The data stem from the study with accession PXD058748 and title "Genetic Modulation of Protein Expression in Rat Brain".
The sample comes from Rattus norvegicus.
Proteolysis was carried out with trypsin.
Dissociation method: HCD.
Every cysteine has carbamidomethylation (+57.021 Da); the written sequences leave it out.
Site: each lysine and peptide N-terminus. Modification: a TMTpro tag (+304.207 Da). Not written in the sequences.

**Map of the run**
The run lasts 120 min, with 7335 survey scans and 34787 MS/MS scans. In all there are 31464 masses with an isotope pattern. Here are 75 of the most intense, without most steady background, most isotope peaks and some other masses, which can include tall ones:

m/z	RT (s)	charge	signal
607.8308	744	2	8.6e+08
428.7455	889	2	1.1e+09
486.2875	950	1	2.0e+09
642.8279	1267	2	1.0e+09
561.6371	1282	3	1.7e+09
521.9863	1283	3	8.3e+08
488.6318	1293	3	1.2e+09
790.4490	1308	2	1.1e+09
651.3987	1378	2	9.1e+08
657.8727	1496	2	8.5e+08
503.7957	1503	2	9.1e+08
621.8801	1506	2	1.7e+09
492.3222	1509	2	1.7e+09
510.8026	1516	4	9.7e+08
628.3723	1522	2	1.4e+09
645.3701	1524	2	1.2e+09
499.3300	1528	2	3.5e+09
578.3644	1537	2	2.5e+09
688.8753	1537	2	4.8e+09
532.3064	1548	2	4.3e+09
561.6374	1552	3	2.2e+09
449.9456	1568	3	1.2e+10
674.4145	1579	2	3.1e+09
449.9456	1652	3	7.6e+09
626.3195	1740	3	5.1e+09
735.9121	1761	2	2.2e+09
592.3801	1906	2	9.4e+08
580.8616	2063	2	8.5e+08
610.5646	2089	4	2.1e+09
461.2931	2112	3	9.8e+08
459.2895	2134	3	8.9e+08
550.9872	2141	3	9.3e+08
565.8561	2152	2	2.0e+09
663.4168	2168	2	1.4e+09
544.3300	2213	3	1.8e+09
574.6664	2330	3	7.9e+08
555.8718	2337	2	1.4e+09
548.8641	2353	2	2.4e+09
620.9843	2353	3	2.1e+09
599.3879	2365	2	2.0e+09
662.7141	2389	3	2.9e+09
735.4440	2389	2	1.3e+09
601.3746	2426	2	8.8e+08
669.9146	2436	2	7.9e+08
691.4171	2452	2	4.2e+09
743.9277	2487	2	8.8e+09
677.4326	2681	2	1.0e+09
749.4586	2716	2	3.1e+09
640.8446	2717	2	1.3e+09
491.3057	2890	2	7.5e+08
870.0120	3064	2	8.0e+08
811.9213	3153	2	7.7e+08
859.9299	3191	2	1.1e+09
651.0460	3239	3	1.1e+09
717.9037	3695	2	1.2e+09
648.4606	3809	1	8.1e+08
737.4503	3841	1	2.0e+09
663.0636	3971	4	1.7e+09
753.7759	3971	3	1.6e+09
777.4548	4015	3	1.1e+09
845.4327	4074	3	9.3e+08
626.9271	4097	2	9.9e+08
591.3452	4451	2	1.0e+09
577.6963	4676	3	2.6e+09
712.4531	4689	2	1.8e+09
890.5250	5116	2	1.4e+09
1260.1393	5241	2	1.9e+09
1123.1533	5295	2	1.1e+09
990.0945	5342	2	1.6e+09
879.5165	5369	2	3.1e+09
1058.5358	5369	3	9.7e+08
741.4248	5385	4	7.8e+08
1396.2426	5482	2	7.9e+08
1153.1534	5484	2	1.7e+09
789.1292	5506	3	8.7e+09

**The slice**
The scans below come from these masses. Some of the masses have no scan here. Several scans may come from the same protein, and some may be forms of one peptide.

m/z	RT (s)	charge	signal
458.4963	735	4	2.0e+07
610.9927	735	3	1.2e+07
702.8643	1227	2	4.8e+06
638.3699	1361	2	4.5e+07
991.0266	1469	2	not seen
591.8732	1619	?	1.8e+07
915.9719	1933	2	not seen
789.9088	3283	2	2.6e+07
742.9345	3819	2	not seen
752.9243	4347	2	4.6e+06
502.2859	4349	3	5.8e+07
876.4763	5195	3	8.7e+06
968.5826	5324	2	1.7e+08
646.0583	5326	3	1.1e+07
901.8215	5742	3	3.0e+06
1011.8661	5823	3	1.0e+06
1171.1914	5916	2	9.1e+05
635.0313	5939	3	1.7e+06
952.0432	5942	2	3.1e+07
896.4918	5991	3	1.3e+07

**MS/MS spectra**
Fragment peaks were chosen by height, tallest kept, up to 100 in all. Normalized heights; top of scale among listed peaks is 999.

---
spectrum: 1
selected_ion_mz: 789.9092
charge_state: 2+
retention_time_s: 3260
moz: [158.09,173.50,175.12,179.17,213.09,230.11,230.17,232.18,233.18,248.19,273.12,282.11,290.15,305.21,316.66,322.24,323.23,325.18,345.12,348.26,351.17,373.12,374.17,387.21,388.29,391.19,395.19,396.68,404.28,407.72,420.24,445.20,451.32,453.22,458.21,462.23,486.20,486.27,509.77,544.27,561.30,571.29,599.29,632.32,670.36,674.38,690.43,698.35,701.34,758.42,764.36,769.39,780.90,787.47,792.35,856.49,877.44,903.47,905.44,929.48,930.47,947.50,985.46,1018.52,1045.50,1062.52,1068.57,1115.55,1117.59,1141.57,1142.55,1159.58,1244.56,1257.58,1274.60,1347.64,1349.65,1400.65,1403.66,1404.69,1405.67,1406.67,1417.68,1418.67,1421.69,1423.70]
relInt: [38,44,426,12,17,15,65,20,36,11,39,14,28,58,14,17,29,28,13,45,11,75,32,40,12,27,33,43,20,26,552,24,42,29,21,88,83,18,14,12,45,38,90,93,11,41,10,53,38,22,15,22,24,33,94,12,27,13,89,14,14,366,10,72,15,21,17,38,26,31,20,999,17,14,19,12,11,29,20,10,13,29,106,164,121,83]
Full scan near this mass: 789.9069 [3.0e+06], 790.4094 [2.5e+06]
Fragment ions: 175.12 y1 +R, 290.15 y2 +D, 391.19 y3 +T, 462.23 y4 +A, 561.30 y5 +V, 674.38 y6 +L, 787.47 y7 +L, 947.50 y8 +C, 1062.52 y9 +D, 1159.58 y10 +P, 420.24 b1 +D, 632.32 b3 +PD, 792.35 b4 +C, 905.44 b5 +L, 1018.52 b6 +L, 1117.59 b7 +V, 1404.69 b10 +ATD, 158.09 y1-NH3, 273.12 y2-NH3, 374.17 y3-NH3, 445.20 y4-NH3, 544.27 y5-NH3, 929.48 y8-H2O, 930.47 y8-NH3, 1045.50 y9-NH3, 1141.57 y10-H2O, 1142.55 y10-NH3, 571.29 y10-H2O++, 764.36 a4, 877.44 a5, 780.90 parent-H2O++, 213.09 int. PD, 373.12 int. PDC, 387.21 int. CLL, 486.20 int. PDCL, 486.27 int. CLLV, 599.29 int. PDCLL, 698.35 int. PDCLLV, 305.21 whole tag
Sequence: DPDCLLVATDR
Posterior probability: 99%

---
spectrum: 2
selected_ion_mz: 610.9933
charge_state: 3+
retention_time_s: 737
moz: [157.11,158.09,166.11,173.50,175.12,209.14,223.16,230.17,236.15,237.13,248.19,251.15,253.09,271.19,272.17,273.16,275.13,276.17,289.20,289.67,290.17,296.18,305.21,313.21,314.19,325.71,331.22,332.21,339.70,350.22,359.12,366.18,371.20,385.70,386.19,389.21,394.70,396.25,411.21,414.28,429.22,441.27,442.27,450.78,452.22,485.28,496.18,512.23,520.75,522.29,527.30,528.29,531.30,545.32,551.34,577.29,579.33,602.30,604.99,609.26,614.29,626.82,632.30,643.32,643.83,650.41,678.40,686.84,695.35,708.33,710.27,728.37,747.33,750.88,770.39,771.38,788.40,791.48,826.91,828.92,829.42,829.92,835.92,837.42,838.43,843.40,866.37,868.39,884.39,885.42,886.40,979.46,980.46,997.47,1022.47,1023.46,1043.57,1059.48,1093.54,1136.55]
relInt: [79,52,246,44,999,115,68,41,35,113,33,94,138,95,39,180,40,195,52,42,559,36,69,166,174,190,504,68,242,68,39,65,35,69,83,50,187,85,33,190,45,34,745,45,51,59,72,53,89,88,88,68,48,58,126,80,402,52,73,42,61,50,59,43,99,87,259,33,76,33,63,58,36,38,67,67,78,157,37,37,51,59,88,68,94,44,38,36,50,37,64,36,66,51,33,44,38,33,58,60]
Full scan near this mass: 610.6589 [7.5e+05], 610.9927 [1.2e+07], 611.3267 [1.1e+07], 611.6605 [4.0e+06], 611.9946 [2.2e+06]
Fragment ions: 175.12 y1 +R, 331.22 y2 +R, 166.11 y2++, 545.32 y4 +VD, 273.16 y4++, 788.40 y6 +QD, 394.70 y6++, 452.22 y7++ +D, 520.75 y8++ +H, 577.29 y9++ +L, 626.82 y10++ +V, 695.35 y11++ +H, 442.27 b1 +H, 579.33 b2 +H, 290.17 b2++, 678.40 b3 +V, 339.70 b3++, 791.48 b4 +L, 396.25 b4++, 1043.57 b6 +HD, 522.29 b6++, 643.83 b8++ +QD, 750.88 b10++ +VD, 157.11 y1-H2O, 158.09 y1-NH3, 313.21 y2-H2O, 314.19 y2-NH3, 429.22 y3-NH3, 527.30 y4-H2O, 528.29 y4-NH3, 643.32 y5-NH3, 770.39 y6-H2O, 771.38 y6-NH3, 385.70 y6-H2O++, 386.19 y6-NH3++, 885.42 y7-H2O, 886.40 y7-NH3, 1022.47 y8-H2O, 1023.46 y8-NH3, 512.23 y8-NH3++, 1136.55 y9-NH3, 686.84 y11-NH3++, 414.28 a1, 551.34 a2, 650.41 a3, 604.99 parent-H2O+++, 209.14 int. HV-CO, 223.16 int. LH-CO, 237.13 int. HV, 251.15 int. LH, 253.09 int. HD, 350.22 int. HVL, 359.12 int. DQD, 366.18 int. LHD, 371.20 int. VDR, 496.18 int. HDQD, 305.21 whole tag
Sequence: HHVLHDQDVDRR
Posterior probability: 99%

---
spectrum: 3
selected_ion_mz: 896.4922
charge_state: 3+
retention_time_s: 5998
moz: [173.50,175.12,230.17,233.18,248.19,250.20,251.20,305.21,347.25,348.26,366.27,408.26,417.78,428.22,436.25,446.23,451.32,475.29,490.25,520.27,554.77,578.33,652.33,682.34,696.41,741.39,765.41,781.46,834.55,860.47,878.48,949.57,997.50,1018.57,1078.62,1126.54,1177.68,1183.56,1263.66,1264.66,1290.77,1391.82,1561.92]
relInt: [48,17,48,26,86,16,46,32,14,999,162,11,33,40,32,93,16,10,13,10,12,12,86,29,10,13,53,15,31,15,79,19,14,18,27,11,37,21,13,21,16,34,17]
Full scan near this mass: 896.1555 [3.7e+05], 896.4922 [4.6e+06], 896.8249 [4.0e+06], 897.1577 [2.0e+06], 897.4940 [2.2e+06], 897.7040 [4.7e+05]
Fragment ions: 175.12 y1 +R, 834.55 y4 +INK, 417.78 y4++, 949.57 y5 +D, 475.29 y5++, 1078.62 y6 +E, 1177.68 y7 +V, 1290.77 y8 +I, 1391.82 y9 +T, 696.41 y9++, 1561.92 y11 +GI, 781.46 y11++, 1018.57 y15++, 436.25 b1 +M, 652.33 b3 +TD, 765.41 b4 +I, 997.50 b6 +MT, 1126.54 b7 +E, 1183.56 b8 +G, 408.26 a1, 305.21 whole tag
Sequence: MTDIMTEGITIVEDINKR
Posterior probability: 99%

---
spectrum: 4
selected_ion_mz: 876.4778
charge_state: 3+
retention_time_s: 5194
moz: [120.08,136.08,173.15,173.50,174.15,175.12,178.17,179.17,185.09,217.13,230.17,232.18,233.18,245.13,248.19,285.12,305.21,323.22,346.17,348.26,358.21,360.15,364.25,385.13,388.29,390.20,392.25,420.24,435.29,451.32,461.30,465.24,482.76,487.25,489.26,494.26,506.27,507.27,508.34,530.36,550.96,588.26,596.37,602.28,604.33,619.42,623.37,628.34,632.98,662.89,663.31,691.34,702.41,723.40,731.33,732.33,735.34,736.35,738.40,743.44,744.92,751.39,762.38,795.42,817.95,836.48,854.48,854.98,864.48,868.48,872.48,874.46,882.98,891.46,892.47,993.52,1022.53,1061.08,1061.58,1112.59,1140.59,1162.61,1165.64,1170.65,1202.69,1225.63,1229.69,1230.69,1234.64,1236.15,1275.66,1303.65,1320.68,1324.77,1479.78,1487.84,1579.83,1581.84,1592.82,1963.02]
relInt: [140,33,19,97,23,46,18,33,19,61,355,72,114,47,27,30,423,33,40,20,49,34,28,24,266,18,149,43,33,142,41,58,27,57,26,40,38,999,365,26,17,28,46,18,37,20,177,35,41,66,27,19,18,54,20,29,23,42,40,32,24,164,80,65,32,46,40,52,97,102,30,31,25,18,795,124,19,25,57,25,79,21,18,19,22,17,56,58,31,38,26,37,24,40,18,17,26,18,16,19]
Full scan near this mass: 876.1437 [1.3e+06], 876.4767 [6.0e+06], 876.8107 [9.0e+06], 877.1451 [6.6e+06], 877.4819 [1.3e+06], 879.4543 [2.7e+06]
Fragment ions: 451.32 y1 +K, 508.34 y2 +G, 623.37 y3 +D, 738.40 y4 +D, 795.42 y5 +G, 892.47 y6 +P, 1324.77 y7 +K, 662.89 y7++, 1487.84 y8 +Y, 817.95 y9++ +F, 1061.08 y13++, 392.25 b1 +S, 507.27 b2 +D, 604.33 b3 +P, 751.39 b4 +F, 864.48 b5 +L, 993.52 b6 +E, 1140.59 b7 +F, 1303.65 b8 +Y, 868.48 b9++ +K, 874.46 y6-H2O, 489.26 b2-H2O, 364.25 a1, 723.40 a4, 836.48 a5, 1112.59 a7, 1275.66 a8, 217.13 int. PF-CO, 245.13 int. PF, 358.21 int. PFL, 360.15 int. DPF, 385.13 int. PGDD, 390.20 int. FLE, 487.25 int. PFLE, 530.36 int. KP, 596.37 int. YK, 702.41 int. KPGD, 743.44 int. FYK, 872.48 int. EFYK, 120.08 Imm-F, 136.08 Imm-Y, 305.21 whole tag, 1061.58 y13++ isotope
Sequence: SDPFLEFYKPGDDGK
Posterior probability: 99%

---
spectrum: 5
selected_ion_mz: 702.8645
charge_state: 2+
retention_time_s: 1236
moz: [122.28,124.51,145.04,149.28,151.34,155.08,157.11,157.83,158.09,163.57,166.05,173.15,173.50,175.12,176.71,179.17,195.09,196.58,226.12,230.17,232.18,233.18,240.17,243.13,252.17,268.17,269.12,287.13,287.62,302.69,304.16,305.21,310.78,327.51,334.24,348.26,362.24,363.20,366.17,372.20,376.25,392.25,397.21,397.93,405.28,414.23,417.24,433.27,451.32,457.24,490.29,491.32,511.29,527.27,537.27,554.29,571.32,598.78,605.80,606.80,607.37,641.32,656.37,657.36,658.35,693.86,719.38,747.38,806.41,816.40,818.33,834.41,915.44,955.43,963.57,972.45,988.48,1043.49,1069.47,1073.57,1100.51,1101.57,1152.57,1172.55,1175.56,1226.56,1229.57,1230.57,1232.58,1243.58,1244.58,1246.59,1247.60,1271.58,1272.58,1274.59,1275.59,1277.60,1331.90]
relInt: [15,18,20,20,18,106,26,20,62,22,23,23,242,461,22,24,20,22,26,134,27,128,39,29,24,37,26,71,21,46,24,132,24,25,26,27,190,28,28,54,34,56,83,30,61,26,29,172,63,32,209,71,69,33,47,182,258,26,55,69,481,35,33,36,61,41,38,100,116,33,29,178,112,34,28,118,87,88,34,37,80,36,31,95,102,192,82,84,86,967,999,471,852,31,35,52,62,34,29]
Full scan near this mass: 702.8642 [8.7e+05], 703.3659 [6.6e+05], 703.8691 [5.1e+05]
Fragment ions: 175.12 y1 +R, 304.16 y2 +E, 417.24 y3 +L, 571.32 y5 +PG, 658.35 y6 +S, 915.44 y8 +PC, 972.45 y9 +G, 1043.49 y10 +A, 362.24 b1 +G, 433.27 b2 +A, 490.29 b3 +G, 747.38 b5 +PC, 834.41 b6 +S, 988.48 b8 +PG, 1101.57 b9 +L, 157.11 y1-H2O, 158.09 y1-NH3, 287.13 y2-NH3, 457.24 y4-NH3, 554.29 y5-NH3, 641.32 y6-NH3, 955.43 y9-NH3, 816.40 b6-H2O, 334.24 a1, 405.28 a2, 719.38 a5, 806.41 a6, 1073.57 a9, 693.86 parent-H2O++, 226.12 int. AGP, 268.17 int. PGL, 397.21 int. PGLE, 305.21 whole tag
Sequence: GAGPCSPGLER
Posterior probability: 99%

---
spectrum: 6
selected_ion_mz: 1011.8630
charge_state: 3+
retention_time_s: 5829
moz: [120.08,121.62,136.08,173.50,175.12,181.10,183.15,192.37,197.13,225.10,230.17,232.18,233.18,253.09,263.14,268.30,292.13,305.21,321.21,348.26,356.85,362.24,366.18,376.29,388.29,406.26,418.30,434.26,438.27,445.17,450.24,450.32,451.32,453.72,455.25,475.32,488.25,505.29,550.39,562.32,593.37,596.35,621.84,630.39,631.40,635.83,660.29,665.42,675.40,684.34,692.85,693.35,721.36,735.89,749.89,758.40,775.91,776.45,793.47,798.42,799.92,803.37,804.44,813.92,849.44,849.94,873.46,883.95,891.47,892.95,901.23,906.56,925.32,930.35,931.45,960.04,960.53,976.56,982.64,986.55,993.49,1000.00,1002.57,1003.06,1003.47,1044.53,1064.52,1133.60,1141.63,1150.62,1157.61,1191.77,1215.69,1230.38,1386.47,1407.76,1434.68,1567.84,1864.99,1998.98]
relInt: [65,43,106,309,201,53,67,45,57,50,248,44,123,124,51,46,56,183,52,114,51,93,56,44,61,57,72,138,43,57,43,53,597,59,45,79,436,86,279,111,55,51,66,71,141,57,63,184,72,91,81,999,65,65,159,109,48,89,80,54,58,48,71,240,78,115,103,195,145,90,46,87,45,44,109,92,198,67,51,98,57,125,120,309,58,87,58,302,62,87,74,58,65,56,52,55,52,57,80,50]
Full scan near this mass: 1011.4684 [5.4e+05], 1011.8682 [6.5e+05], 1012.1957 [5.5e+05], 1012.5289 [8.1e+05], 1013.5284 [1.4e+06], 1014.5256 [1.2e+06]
Fragment ions: 451.32 y1 +K, 550.39 y2 +V, 665.42 y3 +D, 793.47 y4 +Q, 906.56 y5 +L, 1150.62 y7 +DE, 1407.76 y10 +ASV, 434.26 b1 +E, 562.32 b2 +Q, 675.40 b3 +I, 804.44 b4 +E, 891.47 b5 +S, 1133.60 b7 +LE, 635.83 b8++ +H, 693.35 b9++ +D, 749.89 b10++ +L, 813.92 b11++ +Q, 849.44 b12++ +A, 892.95 b13++ +S, 1998.98 b15 +VD, 1000.00 b15++, 1064.52 b16++ +E, 776.45 y4-NH3, 873.46 b5-H2O, 986.55 b6-H2O, 684.34 b9-H2O++, 883.95 b13-H2O++, 406.26 a1, 253.09 int. HD, 366.18 int. HDL, 305.21 whole tag, 849.94 b12++ isotope
Sequence: EQIESLEHDLQASVDELQDVK
Posterior probability: 99%

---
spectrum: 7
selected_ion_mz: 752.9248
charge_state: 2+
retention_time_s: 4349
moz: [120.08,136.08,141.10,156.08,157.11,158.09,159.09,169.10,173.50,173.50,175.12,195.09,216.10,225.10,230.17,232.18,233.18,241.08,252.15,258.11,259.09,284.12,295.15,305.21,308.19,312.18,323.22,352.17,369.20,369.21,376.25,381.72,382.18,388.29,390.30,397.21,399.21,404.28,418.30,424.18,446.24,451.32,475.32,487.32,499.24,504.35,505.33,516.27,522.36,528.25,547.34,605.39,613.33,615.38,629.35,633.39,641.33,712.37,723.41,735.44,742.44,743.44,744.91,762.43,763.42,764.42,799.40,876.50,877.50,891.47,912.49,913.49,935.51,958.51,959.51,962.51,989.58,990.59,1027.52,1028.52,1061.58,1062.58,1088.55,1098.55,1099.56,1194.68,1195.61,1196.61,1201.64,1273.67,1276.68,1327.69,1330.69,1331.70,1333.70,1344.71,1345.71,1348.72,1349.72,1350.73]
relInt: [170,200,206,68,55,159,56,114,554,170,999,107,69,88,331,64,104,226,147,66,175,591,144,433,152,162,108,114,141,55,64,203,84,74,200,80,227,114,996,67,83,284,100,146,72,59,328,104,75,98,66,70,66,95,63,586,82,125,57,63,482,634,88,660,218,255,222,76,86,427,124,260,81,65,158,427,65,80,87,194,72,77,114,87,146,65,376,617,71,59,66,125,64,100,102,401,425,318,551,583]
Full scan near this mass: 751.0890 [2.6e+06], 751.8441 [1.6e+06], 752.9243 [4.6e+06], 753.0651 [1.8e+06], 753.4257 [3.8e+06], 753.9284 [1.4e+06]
Fragment ions: 175.12 y1 +R, 312.18 y2 +H, 369.20 y3 +G, 516.27 y4 +F, 629.35 y5 +L, 742.44 y6 +I, 958.51 y8 +TD, 418.30 b1 +L, 547.34 b2 +E, 763.42 b4 +TD, 876.50 b5 +I, 989.58 b6 +L, 157.11 y1-H2O, 158.09 y1-NH3, 295.15 y2-NH3, 352.17 y3-NH3, 499.24 y4-NH3, 390.30 a1, 120.08 Imm-F, 305.21 whole tag, 990.59 b6 isotope
Sequence: LETDILFGHR
Posterior probability: 99%
Likely also present: LSQEEAVPADLSALESHR (3+), giving 399.21 y3, 505.33 b2, 528.25 y4, 633.39 b3, 641.33 y5, 712.37 y6, 762.43 b4, 799.40 y7, 891.47 b5, 912.49 y8, 962.51 b6, 1027.52 y9, 1061.58 b7, 1098.55 y10, 1195.61 y11

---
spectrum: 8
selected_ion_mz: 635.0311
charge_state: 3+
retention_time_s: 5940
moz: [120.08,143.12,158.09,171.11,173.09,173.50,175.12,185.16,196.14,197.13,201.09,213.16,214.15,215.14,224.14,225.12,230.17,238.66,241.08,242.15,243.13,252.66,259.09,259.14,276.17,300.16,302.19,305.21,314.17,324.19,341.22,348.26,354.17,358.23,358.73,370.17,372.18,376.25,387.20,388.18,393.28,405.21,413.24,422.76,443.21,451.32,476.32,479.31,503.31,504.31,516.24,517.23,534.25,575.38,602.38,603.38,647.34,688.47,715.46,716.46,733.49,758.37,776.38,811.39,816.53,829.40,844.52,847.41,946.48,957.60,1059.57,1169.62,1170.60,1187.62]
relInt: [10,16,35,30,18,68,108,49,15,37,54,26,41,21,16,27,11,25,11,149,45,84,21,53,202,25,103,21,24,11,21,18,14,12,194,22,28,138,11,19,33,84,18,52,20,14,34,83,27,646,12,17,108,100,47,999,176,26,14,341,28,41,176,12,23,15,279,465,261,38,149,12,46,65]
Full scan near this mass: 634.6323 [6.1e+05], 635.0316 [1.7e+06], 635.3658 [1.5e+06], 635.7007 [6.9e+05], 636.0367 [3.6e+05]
Fragment ions: 175.12 y1 +R, 276.17 y2 +T, 405.21 y3 +E, 534.25 y4 +E, 647.34 y5 +L, 776.38 y6 +E, 847.41 y7 +A, 946.48 y8 +V, 1059.57 y9 +L, 1187.62 y10 +Q, 376.25 b1 +A, 504.31 b2 +Q, 603.38 b3 +V, 716.46 b4 +L, 844.52 b5 +Q, 957.60 b6 +L, 158.09 y1-NH3, 259.14 y2-NH3, 387.20 y3-H2O, 388.18 y3-NH3, 516.24 y4-H2O, 517.23 y4-NH3, 758.37 y6-H2O, 829.40 y7-H2O, 1169.62 y10-H2O, 1170.60 y10-NH3, 348.26 a1, 476.32 a2, 575.38 a3, 688.47 a4, 816.53 a5, 143.12 int. VA-CO, 171.11 int. VA, 173.09 int. AE-CO, 185.16 int. VL-CO, 201.09 int. AE, 213.16 int. VL, 214.15 int. LQ-CO, 215.14 int. EL-CO, 225.12 int. EL-H2O, 241.08 int. EE-H2O, 242.15 int. LQ, 243.13 int. EL, 259.09 int. EE, 300.16 int. VAE, 314.17 int. AEL, 341.22 int. QVL, 354.17 int. ELE-H2O, 372.18 int. ELE, 413.24 int. LVAE, 443.21 int. AELE, 305.21 whole tag
Sequence: AQVLQLVAELEETR
Posterior probability: 99%

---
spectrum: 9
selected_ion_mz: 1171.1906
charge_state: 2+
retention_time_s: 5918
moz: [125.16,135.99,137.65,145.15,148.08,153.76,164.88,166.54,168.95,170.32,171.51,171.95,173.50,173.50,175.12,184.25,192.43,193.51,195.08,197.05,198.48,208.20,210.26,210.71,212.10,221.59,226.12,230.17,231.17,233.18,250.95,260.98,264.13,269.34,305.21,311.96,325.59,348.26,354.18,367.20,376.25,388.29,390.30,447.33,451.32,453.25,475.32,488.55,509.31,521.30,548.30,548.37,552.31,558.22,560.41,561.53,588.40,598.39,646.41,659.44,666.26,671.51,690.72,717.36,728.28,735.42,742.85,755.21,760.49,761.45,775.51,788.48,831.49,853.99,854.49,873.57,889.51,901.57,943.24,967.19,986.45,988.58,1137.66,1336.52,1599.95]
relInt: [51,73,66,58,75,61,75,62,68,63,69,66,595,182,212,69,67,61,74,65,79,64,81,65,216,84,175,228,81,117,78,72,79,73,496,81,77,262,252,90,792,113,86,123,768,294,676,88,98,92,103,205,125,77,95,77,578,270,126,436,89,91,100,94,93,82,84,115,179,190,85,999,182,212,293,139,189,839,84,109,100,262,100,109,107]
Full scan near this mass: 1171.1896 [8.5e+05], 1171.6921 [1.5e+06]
Fragment ions: 451.32 y1 +K, 598.39 y2 +F, 761.45 y3 +Y, 889.51 y4 +Q, 988.58 y5 +V, 376.25 b1 +A, 475.32 b2 +V, 588.40 b3 +L, 659.44 b4 +A, 788.48 b5 +E, 901.57 b6 +L, 348.26 a1, 447.33 a2, 560.41 a3, 760.49 a5, 873.57 a6, 226.12 int. PQ, 354.18 int. PQQ, 453.25 int. PQQV, 552.31 int. PQQVV, 305.21 whole tag
Sequence: AVLAELPQQVVQYFK
Posterior probability: 99%

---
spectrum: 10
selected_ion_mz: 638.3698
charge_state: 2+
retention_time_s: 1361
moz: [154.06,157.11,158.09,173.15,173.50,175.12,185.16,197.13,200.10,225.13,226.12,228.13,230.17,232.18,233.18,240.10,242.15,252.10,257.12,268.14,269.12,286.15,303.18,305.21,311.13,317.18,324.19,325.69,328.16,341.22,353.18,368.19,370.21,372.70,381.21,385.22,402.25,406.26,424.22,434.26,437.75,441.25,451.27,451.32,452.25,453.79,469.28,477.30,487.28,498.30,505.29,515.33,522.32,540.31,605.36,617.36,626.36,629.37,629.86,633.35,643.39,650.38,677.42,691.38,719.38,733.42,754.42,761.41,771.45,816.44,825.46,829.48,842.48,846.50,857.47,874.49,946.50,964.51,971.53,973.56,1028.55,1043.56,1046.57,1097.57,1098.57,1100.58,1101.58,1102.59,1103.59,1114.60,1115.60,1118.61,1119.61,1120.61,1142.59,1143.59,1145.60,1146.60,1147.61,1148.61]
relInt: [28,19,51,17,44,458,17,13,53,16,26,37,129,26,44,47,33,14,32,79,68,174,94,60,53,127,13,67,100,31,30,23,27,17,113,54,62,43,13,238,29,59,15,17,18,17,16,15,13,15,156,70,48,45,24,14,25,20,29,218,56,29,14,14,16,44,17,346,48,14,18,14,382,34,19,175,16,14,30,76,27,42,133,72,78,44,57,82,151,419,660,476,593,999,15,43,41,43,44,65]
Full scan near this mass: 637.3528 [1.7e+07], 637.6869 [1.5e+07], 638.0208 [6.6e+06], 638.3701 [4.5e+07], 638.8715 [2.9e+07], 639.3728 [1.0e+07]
Fragment ions: 175.12 y1 +R, 303.18 y2 +Q, 402.25 y3 +V, 515.33 y4 +L, 643.39 y5 +Q, 771.45 y6 +Q, 842.48 y7 +A, 434.26 b1 +E, 505.29 b2 +A, 633.35 b3 +Q, 761.41 b4 +Q, 874.49 b5 +L, 973.56 b6 +V, 157.11 y1-H2O, 158.09 y1-NH3, 286.15 y2-NH3, 385.22 y3-NH3, 498.30 y4-NH3, 626.36 y5-NH3, 754.42 y6-NH3, 825.46 y7-NH3, 487.28 b2-H2O, 857.47 b5-NH3, 406.26 a1, 477.30 a2, 605.36 a3, 733.42 a4, 846.50 a5, 629.37 parent-H2O++, 629.86 parent-NH3++, 328.16 int. AQQ, 341.22 int. QLV, 370.21 int. QQL, 441.25 int. AQQL, 469.28 int. QQLV, 305.21 whole tag
Sequence: EAQQLVQR
Posterior probability: 99%

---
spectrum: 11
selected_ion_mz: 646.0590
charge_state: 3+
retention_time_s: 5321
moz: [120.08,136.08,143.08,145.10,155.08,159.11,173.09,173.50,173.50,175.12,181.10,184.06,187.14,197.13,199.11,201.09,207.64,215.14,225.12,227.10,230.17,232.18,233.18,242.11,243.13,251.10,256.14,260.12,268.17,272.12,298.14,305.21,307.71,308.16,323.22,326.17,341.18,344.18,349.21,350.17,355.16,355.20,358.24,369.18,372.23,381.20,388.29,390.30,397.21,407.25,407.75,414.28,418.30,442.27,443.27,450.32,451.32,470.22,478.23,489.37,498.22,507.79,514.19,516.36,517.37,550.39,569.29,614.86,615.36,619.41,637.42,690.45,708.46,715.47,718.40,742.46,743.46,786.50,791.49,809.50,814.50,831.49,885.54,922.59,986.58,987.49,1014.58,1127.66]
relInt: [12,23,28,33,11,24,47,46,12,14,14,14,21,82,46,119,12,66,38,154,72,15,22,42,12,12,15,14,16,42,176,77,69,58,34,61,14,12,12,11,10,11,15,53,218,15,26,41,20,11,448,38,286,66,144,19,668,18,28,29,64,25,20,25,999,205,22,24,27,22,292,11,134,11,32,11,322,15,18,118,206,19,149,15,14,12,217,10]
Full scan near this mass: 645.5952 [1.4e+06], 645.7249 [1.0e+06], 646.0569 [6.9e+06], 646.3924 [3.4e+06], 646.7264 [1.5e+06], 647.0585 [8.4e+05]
Fragment ions: 451.32 y1 +K, 550.39 y2 +V, 637.42 y3 +S, 708.46 y4 +A, 809.50 y5 +T, 922.59 y6 +I, 418.30 b1 +L, 517.37 b2 +V, 743.46 b4 +PE, 814.50 b5 +A, 885.54 b6 +A, 1014.58 b7 +E, 1127.66 b8 +I, 619.41 y3-H2O, 690.45 y4-H2O, 791.49 y5-H2O, 390.30 a1, 489.37 a2, 715.47 a4, 786.50 a5, 986.58 a7, 143.08 int. AA, 145.10 int. TA-CO, 155.08 int. TA-H2O, 173.09 int. TA, 187.14 int. IT-CO, 197.13 int. VP, 199.11 int. PE-CO, 201.09 int. EA, 215.14 int. IT, 225.12 int. EI-H2O, 227.10 int. PE, 242.11 int. TAS-H2O, 243.13 int. EI, 260.12 int. TAS, 272.12 int. EAA, 298.14 int. PEA, 308.16 int. VPE-H2O, 326.17 int. VPE, 344.18 int. EIT, 369.18 int. PEAA, 397.21 int. VPEA, 498.22 int. PEAAE, 305.21 whole tag
Sequence: LVPEAAEITASVK
Posterior probability: 99%

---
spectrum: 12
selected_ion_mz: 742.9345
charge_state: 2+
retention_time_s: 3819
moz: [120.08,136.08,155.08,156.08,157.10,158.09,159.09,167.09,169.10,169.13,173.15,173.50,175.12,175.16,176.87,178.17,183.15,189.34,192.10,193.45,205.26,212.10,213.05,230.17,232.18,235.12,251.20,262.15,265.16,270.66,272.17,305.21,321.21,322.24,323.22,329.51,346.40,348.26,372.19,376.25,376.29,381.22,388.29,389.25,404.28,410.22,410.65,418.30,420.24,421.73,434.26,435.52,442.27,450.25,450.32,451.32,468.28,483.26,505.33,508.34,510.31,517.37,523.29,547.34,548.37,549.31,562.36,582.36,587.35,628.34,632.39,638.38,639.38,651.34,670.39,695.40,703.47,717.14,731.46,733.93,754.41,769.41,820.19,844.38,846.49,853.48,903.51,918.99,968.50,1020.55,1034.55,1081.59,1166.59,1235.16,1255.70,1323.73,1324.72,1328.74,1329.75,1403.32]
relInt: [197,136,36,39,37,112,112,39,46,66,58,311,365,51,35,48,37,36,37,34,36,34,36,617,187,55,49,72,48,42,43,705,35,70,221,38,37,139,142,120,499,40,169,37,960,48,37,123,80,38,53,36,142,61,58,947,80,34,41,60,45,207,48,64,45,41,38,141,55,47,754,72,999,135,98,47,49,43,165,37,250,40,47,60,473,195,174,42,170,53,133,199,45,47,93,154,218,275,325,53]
Fragment ions: 451.32 y1 +K, 582.36 y2 +M, 639.38 y3 +G, 754.41 y4 +D, 853.48 y5 +V, 968.50 y6 +D, 1081.59 y7 +L, 404.28 b1 +V, 517.37 b2 +L, 632.39 b3 +D, 731.46 b4 +V, 846.49 b5 +D, 903.51 b6 +G, 1034.55 b7 +M, 376.29 a1, 703.47 a4, 733.93 parent-H2O++, 305.21 whole tag
Sequence: VLDVDGMK
Posterior probability: 99%

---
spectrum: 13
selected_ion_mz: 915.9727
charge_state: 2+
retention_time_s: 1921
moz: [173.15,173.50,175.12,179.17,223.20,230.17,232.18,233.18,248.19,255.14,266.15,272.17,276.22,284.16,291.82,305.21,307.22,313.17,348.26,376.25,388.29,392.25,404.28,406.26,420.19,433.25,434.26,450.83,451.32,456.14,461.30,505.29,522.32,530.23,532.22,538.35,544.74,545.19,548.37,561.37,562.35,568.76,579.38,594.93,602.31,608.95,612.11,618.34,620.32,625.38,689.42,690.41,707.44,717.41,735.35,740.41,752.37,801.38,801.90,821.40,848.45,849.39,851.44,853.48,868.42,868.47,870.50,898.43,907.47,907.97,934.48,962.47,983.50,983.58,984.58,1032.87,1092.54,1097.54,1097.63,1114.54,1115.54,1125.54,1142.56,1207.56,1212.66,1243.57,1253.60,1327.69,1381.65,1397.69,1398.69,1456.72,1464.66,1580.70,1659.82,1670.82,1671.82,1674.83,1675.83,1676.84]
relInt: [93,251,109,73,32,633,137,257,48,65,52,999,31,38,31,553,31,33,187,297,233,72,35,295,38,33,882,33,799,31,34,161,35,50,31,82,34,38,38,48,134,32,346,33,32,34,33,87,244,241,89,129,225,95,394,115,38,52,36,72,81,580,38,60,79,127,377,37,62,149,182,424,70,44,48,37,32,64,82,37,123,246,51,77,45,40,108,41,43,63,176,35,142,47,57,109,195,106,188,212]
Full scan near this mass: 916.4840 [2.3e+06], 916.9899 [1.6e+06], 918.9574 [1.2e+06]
Fragment ions: 451.32 y1 +K, 538.35 y2 +S, 625.38 y3 +S, 740.41 y4 +D, 868.47 y5 +Q, 983.50 y6 +D, 1114.54 y7 +M, 1397.69 y10 +PSV, 434.26 b1 +E, 618.34 b3 +PS, 717.41 b4 +V, 848.45 b5 +M, 851.44 y5-NH3, 406.26 a1, 689.42 a4, 266.15 int. PSV-H2O, 284.16 int. PSV, 530.23 int. PSVMD, 305.21 whole tag
Sequence: EPSVMDQDSSK
Posterior probability: 99%

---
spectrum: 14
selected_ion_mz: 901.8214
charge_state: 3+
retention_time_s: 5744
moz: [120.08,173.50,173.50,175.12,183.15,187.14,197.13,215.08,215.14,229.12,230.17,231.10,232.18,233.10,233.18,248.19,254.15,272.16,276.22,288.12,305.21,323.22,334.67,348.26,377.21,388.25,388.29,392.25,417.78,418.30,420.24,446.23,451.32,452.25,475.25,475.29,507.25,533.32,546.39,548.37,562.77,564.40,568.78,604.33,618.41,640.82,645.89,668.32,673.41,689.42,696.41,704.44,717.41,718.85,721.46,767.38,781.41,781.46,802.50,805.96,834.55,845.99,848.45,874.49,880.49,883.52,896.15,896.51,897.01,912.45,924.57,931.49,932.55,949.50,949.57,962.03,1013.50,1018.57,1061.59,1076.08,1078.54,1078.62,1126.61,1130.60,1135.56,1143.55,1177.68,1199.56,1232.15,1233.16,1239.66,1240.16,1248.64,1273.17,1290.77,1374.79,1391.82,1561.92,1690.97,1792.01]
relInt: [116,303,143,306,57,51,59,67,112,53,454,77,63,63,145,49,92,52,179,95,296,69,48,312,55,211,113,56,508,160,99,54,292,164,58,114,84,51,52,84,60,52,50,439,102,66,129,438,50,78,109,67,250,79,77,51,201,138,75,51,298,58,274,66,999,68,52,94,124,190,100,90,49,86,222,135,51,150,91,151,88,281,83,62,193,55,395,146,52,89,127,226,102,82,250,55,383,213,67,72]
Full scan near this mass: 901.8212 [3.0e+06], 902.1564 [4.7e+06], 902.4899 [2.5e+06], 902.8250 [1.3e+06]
Against scan 3, the neutral mass is about 15.99 Da heavier. Shared peaks include that scan's y6, y7, y8, y9, y9++, y11, y11++ and y15++. Moved by the same mass: that scan's b1 to 452.25, b3 to 668.32, b4 to 781.41, b6 to 1013.50, b8 to 1199.56.
Fragment ions: 175.12 y1 +R, 721.46 y3 +NK, 834.55 y4 +I, 417.78 y4++, 949.57 y5 +D, 475.29 y5++, 1078.62 y6 +E, 1177.68 y7 +V, 1290.77 y8 +I, 645.89 y8++, 1391.82 y9 +T, 696.41 y9++, 1561.92 y11 +GI, 781.46 y11++, 1690.97 y12 +E, 845.99 y12++, 1792.01 y13 +T, 896.51 y13++, 962.03 y14++ +M, 1018.57 y15++ +I, 1076.08 y16++ +D, 1126.61 y17++ +T, 452.25 b1 +M(ox), 668.32 b3 +TD, 781.41 b4 +I, 912.45 b5 +M, 1013.50 b6 +T, 1199.56 b8 +EG, 704.44 y3-NH3, 932.55 y5-NH3, 1061.59 y6-NH3, 1374.79 y9-NH3, 604.33 b3-CH4SO, 717.41 b4-CH4SO, 848.45 b5-CH4SO, 949.50 b6-CH4SO, 1078.54 b7-CH4SO, 1135.56 b8-CH4SO, 1248.64 b9-CH4SO, 880.49 parent-CH4SO+++, 896.15 parent-NH3+++, 187.14 int. IT-CO, 197.13 int. IT-H2O, 215.08 int. MT-H2O, 215.14 int. IT, 229.12 int. DI, 231.10 int. TE, 233.10 int. MT, 254.15 int. GIT-H2O, 272.16 int. GIT, 288.12 int. TEG, 305.21 whole tag, 897.01 y13++ isotope
Sequence: M(ox)TDIMTEGITIVEDINKR
Posterior probability: 99%

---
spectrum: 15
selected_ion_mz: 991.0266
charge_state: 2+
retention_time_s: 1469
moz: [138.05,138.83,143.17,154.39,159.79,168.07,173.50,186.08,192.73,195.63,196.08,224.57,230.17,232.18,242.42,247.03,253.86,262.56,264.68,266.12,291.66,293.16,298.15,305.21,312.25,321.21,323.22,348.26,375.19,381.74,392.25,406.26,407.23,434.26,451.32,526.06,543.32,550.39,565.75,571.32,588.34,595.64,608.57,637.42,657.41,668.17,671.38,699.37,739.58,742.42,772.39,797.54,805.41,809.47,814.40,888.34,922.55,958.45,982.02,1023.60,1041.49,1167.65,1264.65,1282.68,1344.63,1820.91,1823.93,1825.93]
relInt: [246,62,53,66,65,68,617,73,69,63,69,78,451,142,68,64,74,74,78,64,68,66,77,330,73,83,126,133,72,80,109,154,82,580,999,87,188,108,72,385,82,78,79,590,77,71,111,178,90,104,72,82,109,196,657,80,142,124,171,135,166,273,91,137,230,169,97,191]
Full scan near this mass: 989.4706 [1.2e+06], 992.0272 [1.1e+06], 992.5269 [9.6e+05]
Fragment ions: 451.32 y1 +K, 550.39 y2 +V, 637.42 y3 +S, 809.47 y5 +GD, 922.55 y6 +L, 1023.60 y7 +T, 1167.65 y9 +GS, 1282.68 y10 +D, 434.26 b1 +E, 571.32 b2 +H, 699.37 b3 +Q, 814.40 b4 +D, 958.45 b6 +GS, 1344.63 b10, 1041.49 b7-H2O, 406.26 a1, 543.32 a2, 671.38 a3, 982.02 parent-H2O++, 266.12 int. HQ, 305.21 whole tag
Sequence: EHQDGSTLGDSVK
Posterior probability: 99%

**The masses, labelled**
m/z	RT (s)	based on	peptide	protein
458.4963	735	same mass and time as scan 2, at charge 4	HHVLHDQDVDRR	Ogdhl
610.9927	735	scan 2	HHVLHDQDVDRR	Ogdhl
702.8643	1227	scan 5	GAGPCSPGLER	Itpka
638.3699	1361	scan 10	EAQQLVQR	Grk2
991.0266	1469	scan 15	EHQDGSTLGDSVK	Btbd8
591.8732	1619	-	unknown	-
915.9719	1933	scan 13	EPSVMDQDSSK	Pja2
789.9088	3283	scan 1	DPDCLLVATDR	Pdxp
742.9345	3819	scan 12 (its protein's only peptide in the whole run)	VLDVDGMK	Rab26 (or a close relative) (rests on one peptide)
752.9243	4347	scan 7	LETDILFGHR	Pdxp
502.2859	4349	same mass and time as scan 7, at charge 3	LETDILFGHR	Pdxp
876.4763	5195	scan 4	SDPFLEFYKPGDDGK	Cpne2
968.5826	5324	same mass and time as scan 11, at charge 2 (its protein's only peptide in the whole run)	LVPEAAEITASVK	Rufy3 (rests on one peptide)
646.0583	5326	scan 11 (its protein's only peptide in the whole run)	LVPEAAEITASVK	Rufy3 (rests on one peptide)
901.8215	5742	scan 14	M(ox)TDIMTEGITIVEDINKR	Stxbp1
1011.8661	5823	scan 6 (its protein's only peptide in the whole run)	EQIESLEHDLQASVDELQDVK	Ccdc149 (rests on one peptide)
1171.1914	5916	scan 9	AVLAELPQQVVQYFK	Cpne2
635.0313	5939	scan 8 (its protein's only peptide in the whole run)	AQVLQLVAELEETR	Ccdc136 (rests on one peptide)
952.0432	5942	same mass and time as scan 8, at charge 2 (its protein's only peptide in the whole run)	AQVLQLVAELEETR	Ccdc136 (rests on one peptide)
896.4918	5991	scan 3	MTDIMTEGITIVEDINKR	Stxbp1

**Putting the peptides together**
- Scans 1 and 7: 2 peptides of Chronophin (Pdxp, Q8VD52). These scans cover residues 164-174 and 236-245 of its 309 residues.
- Scans 4 and 9: 2 peptides of Copine-2 (Cpne2, F1M1L9). These scans cover residues 175-189 and 522-536 of its 548 residues.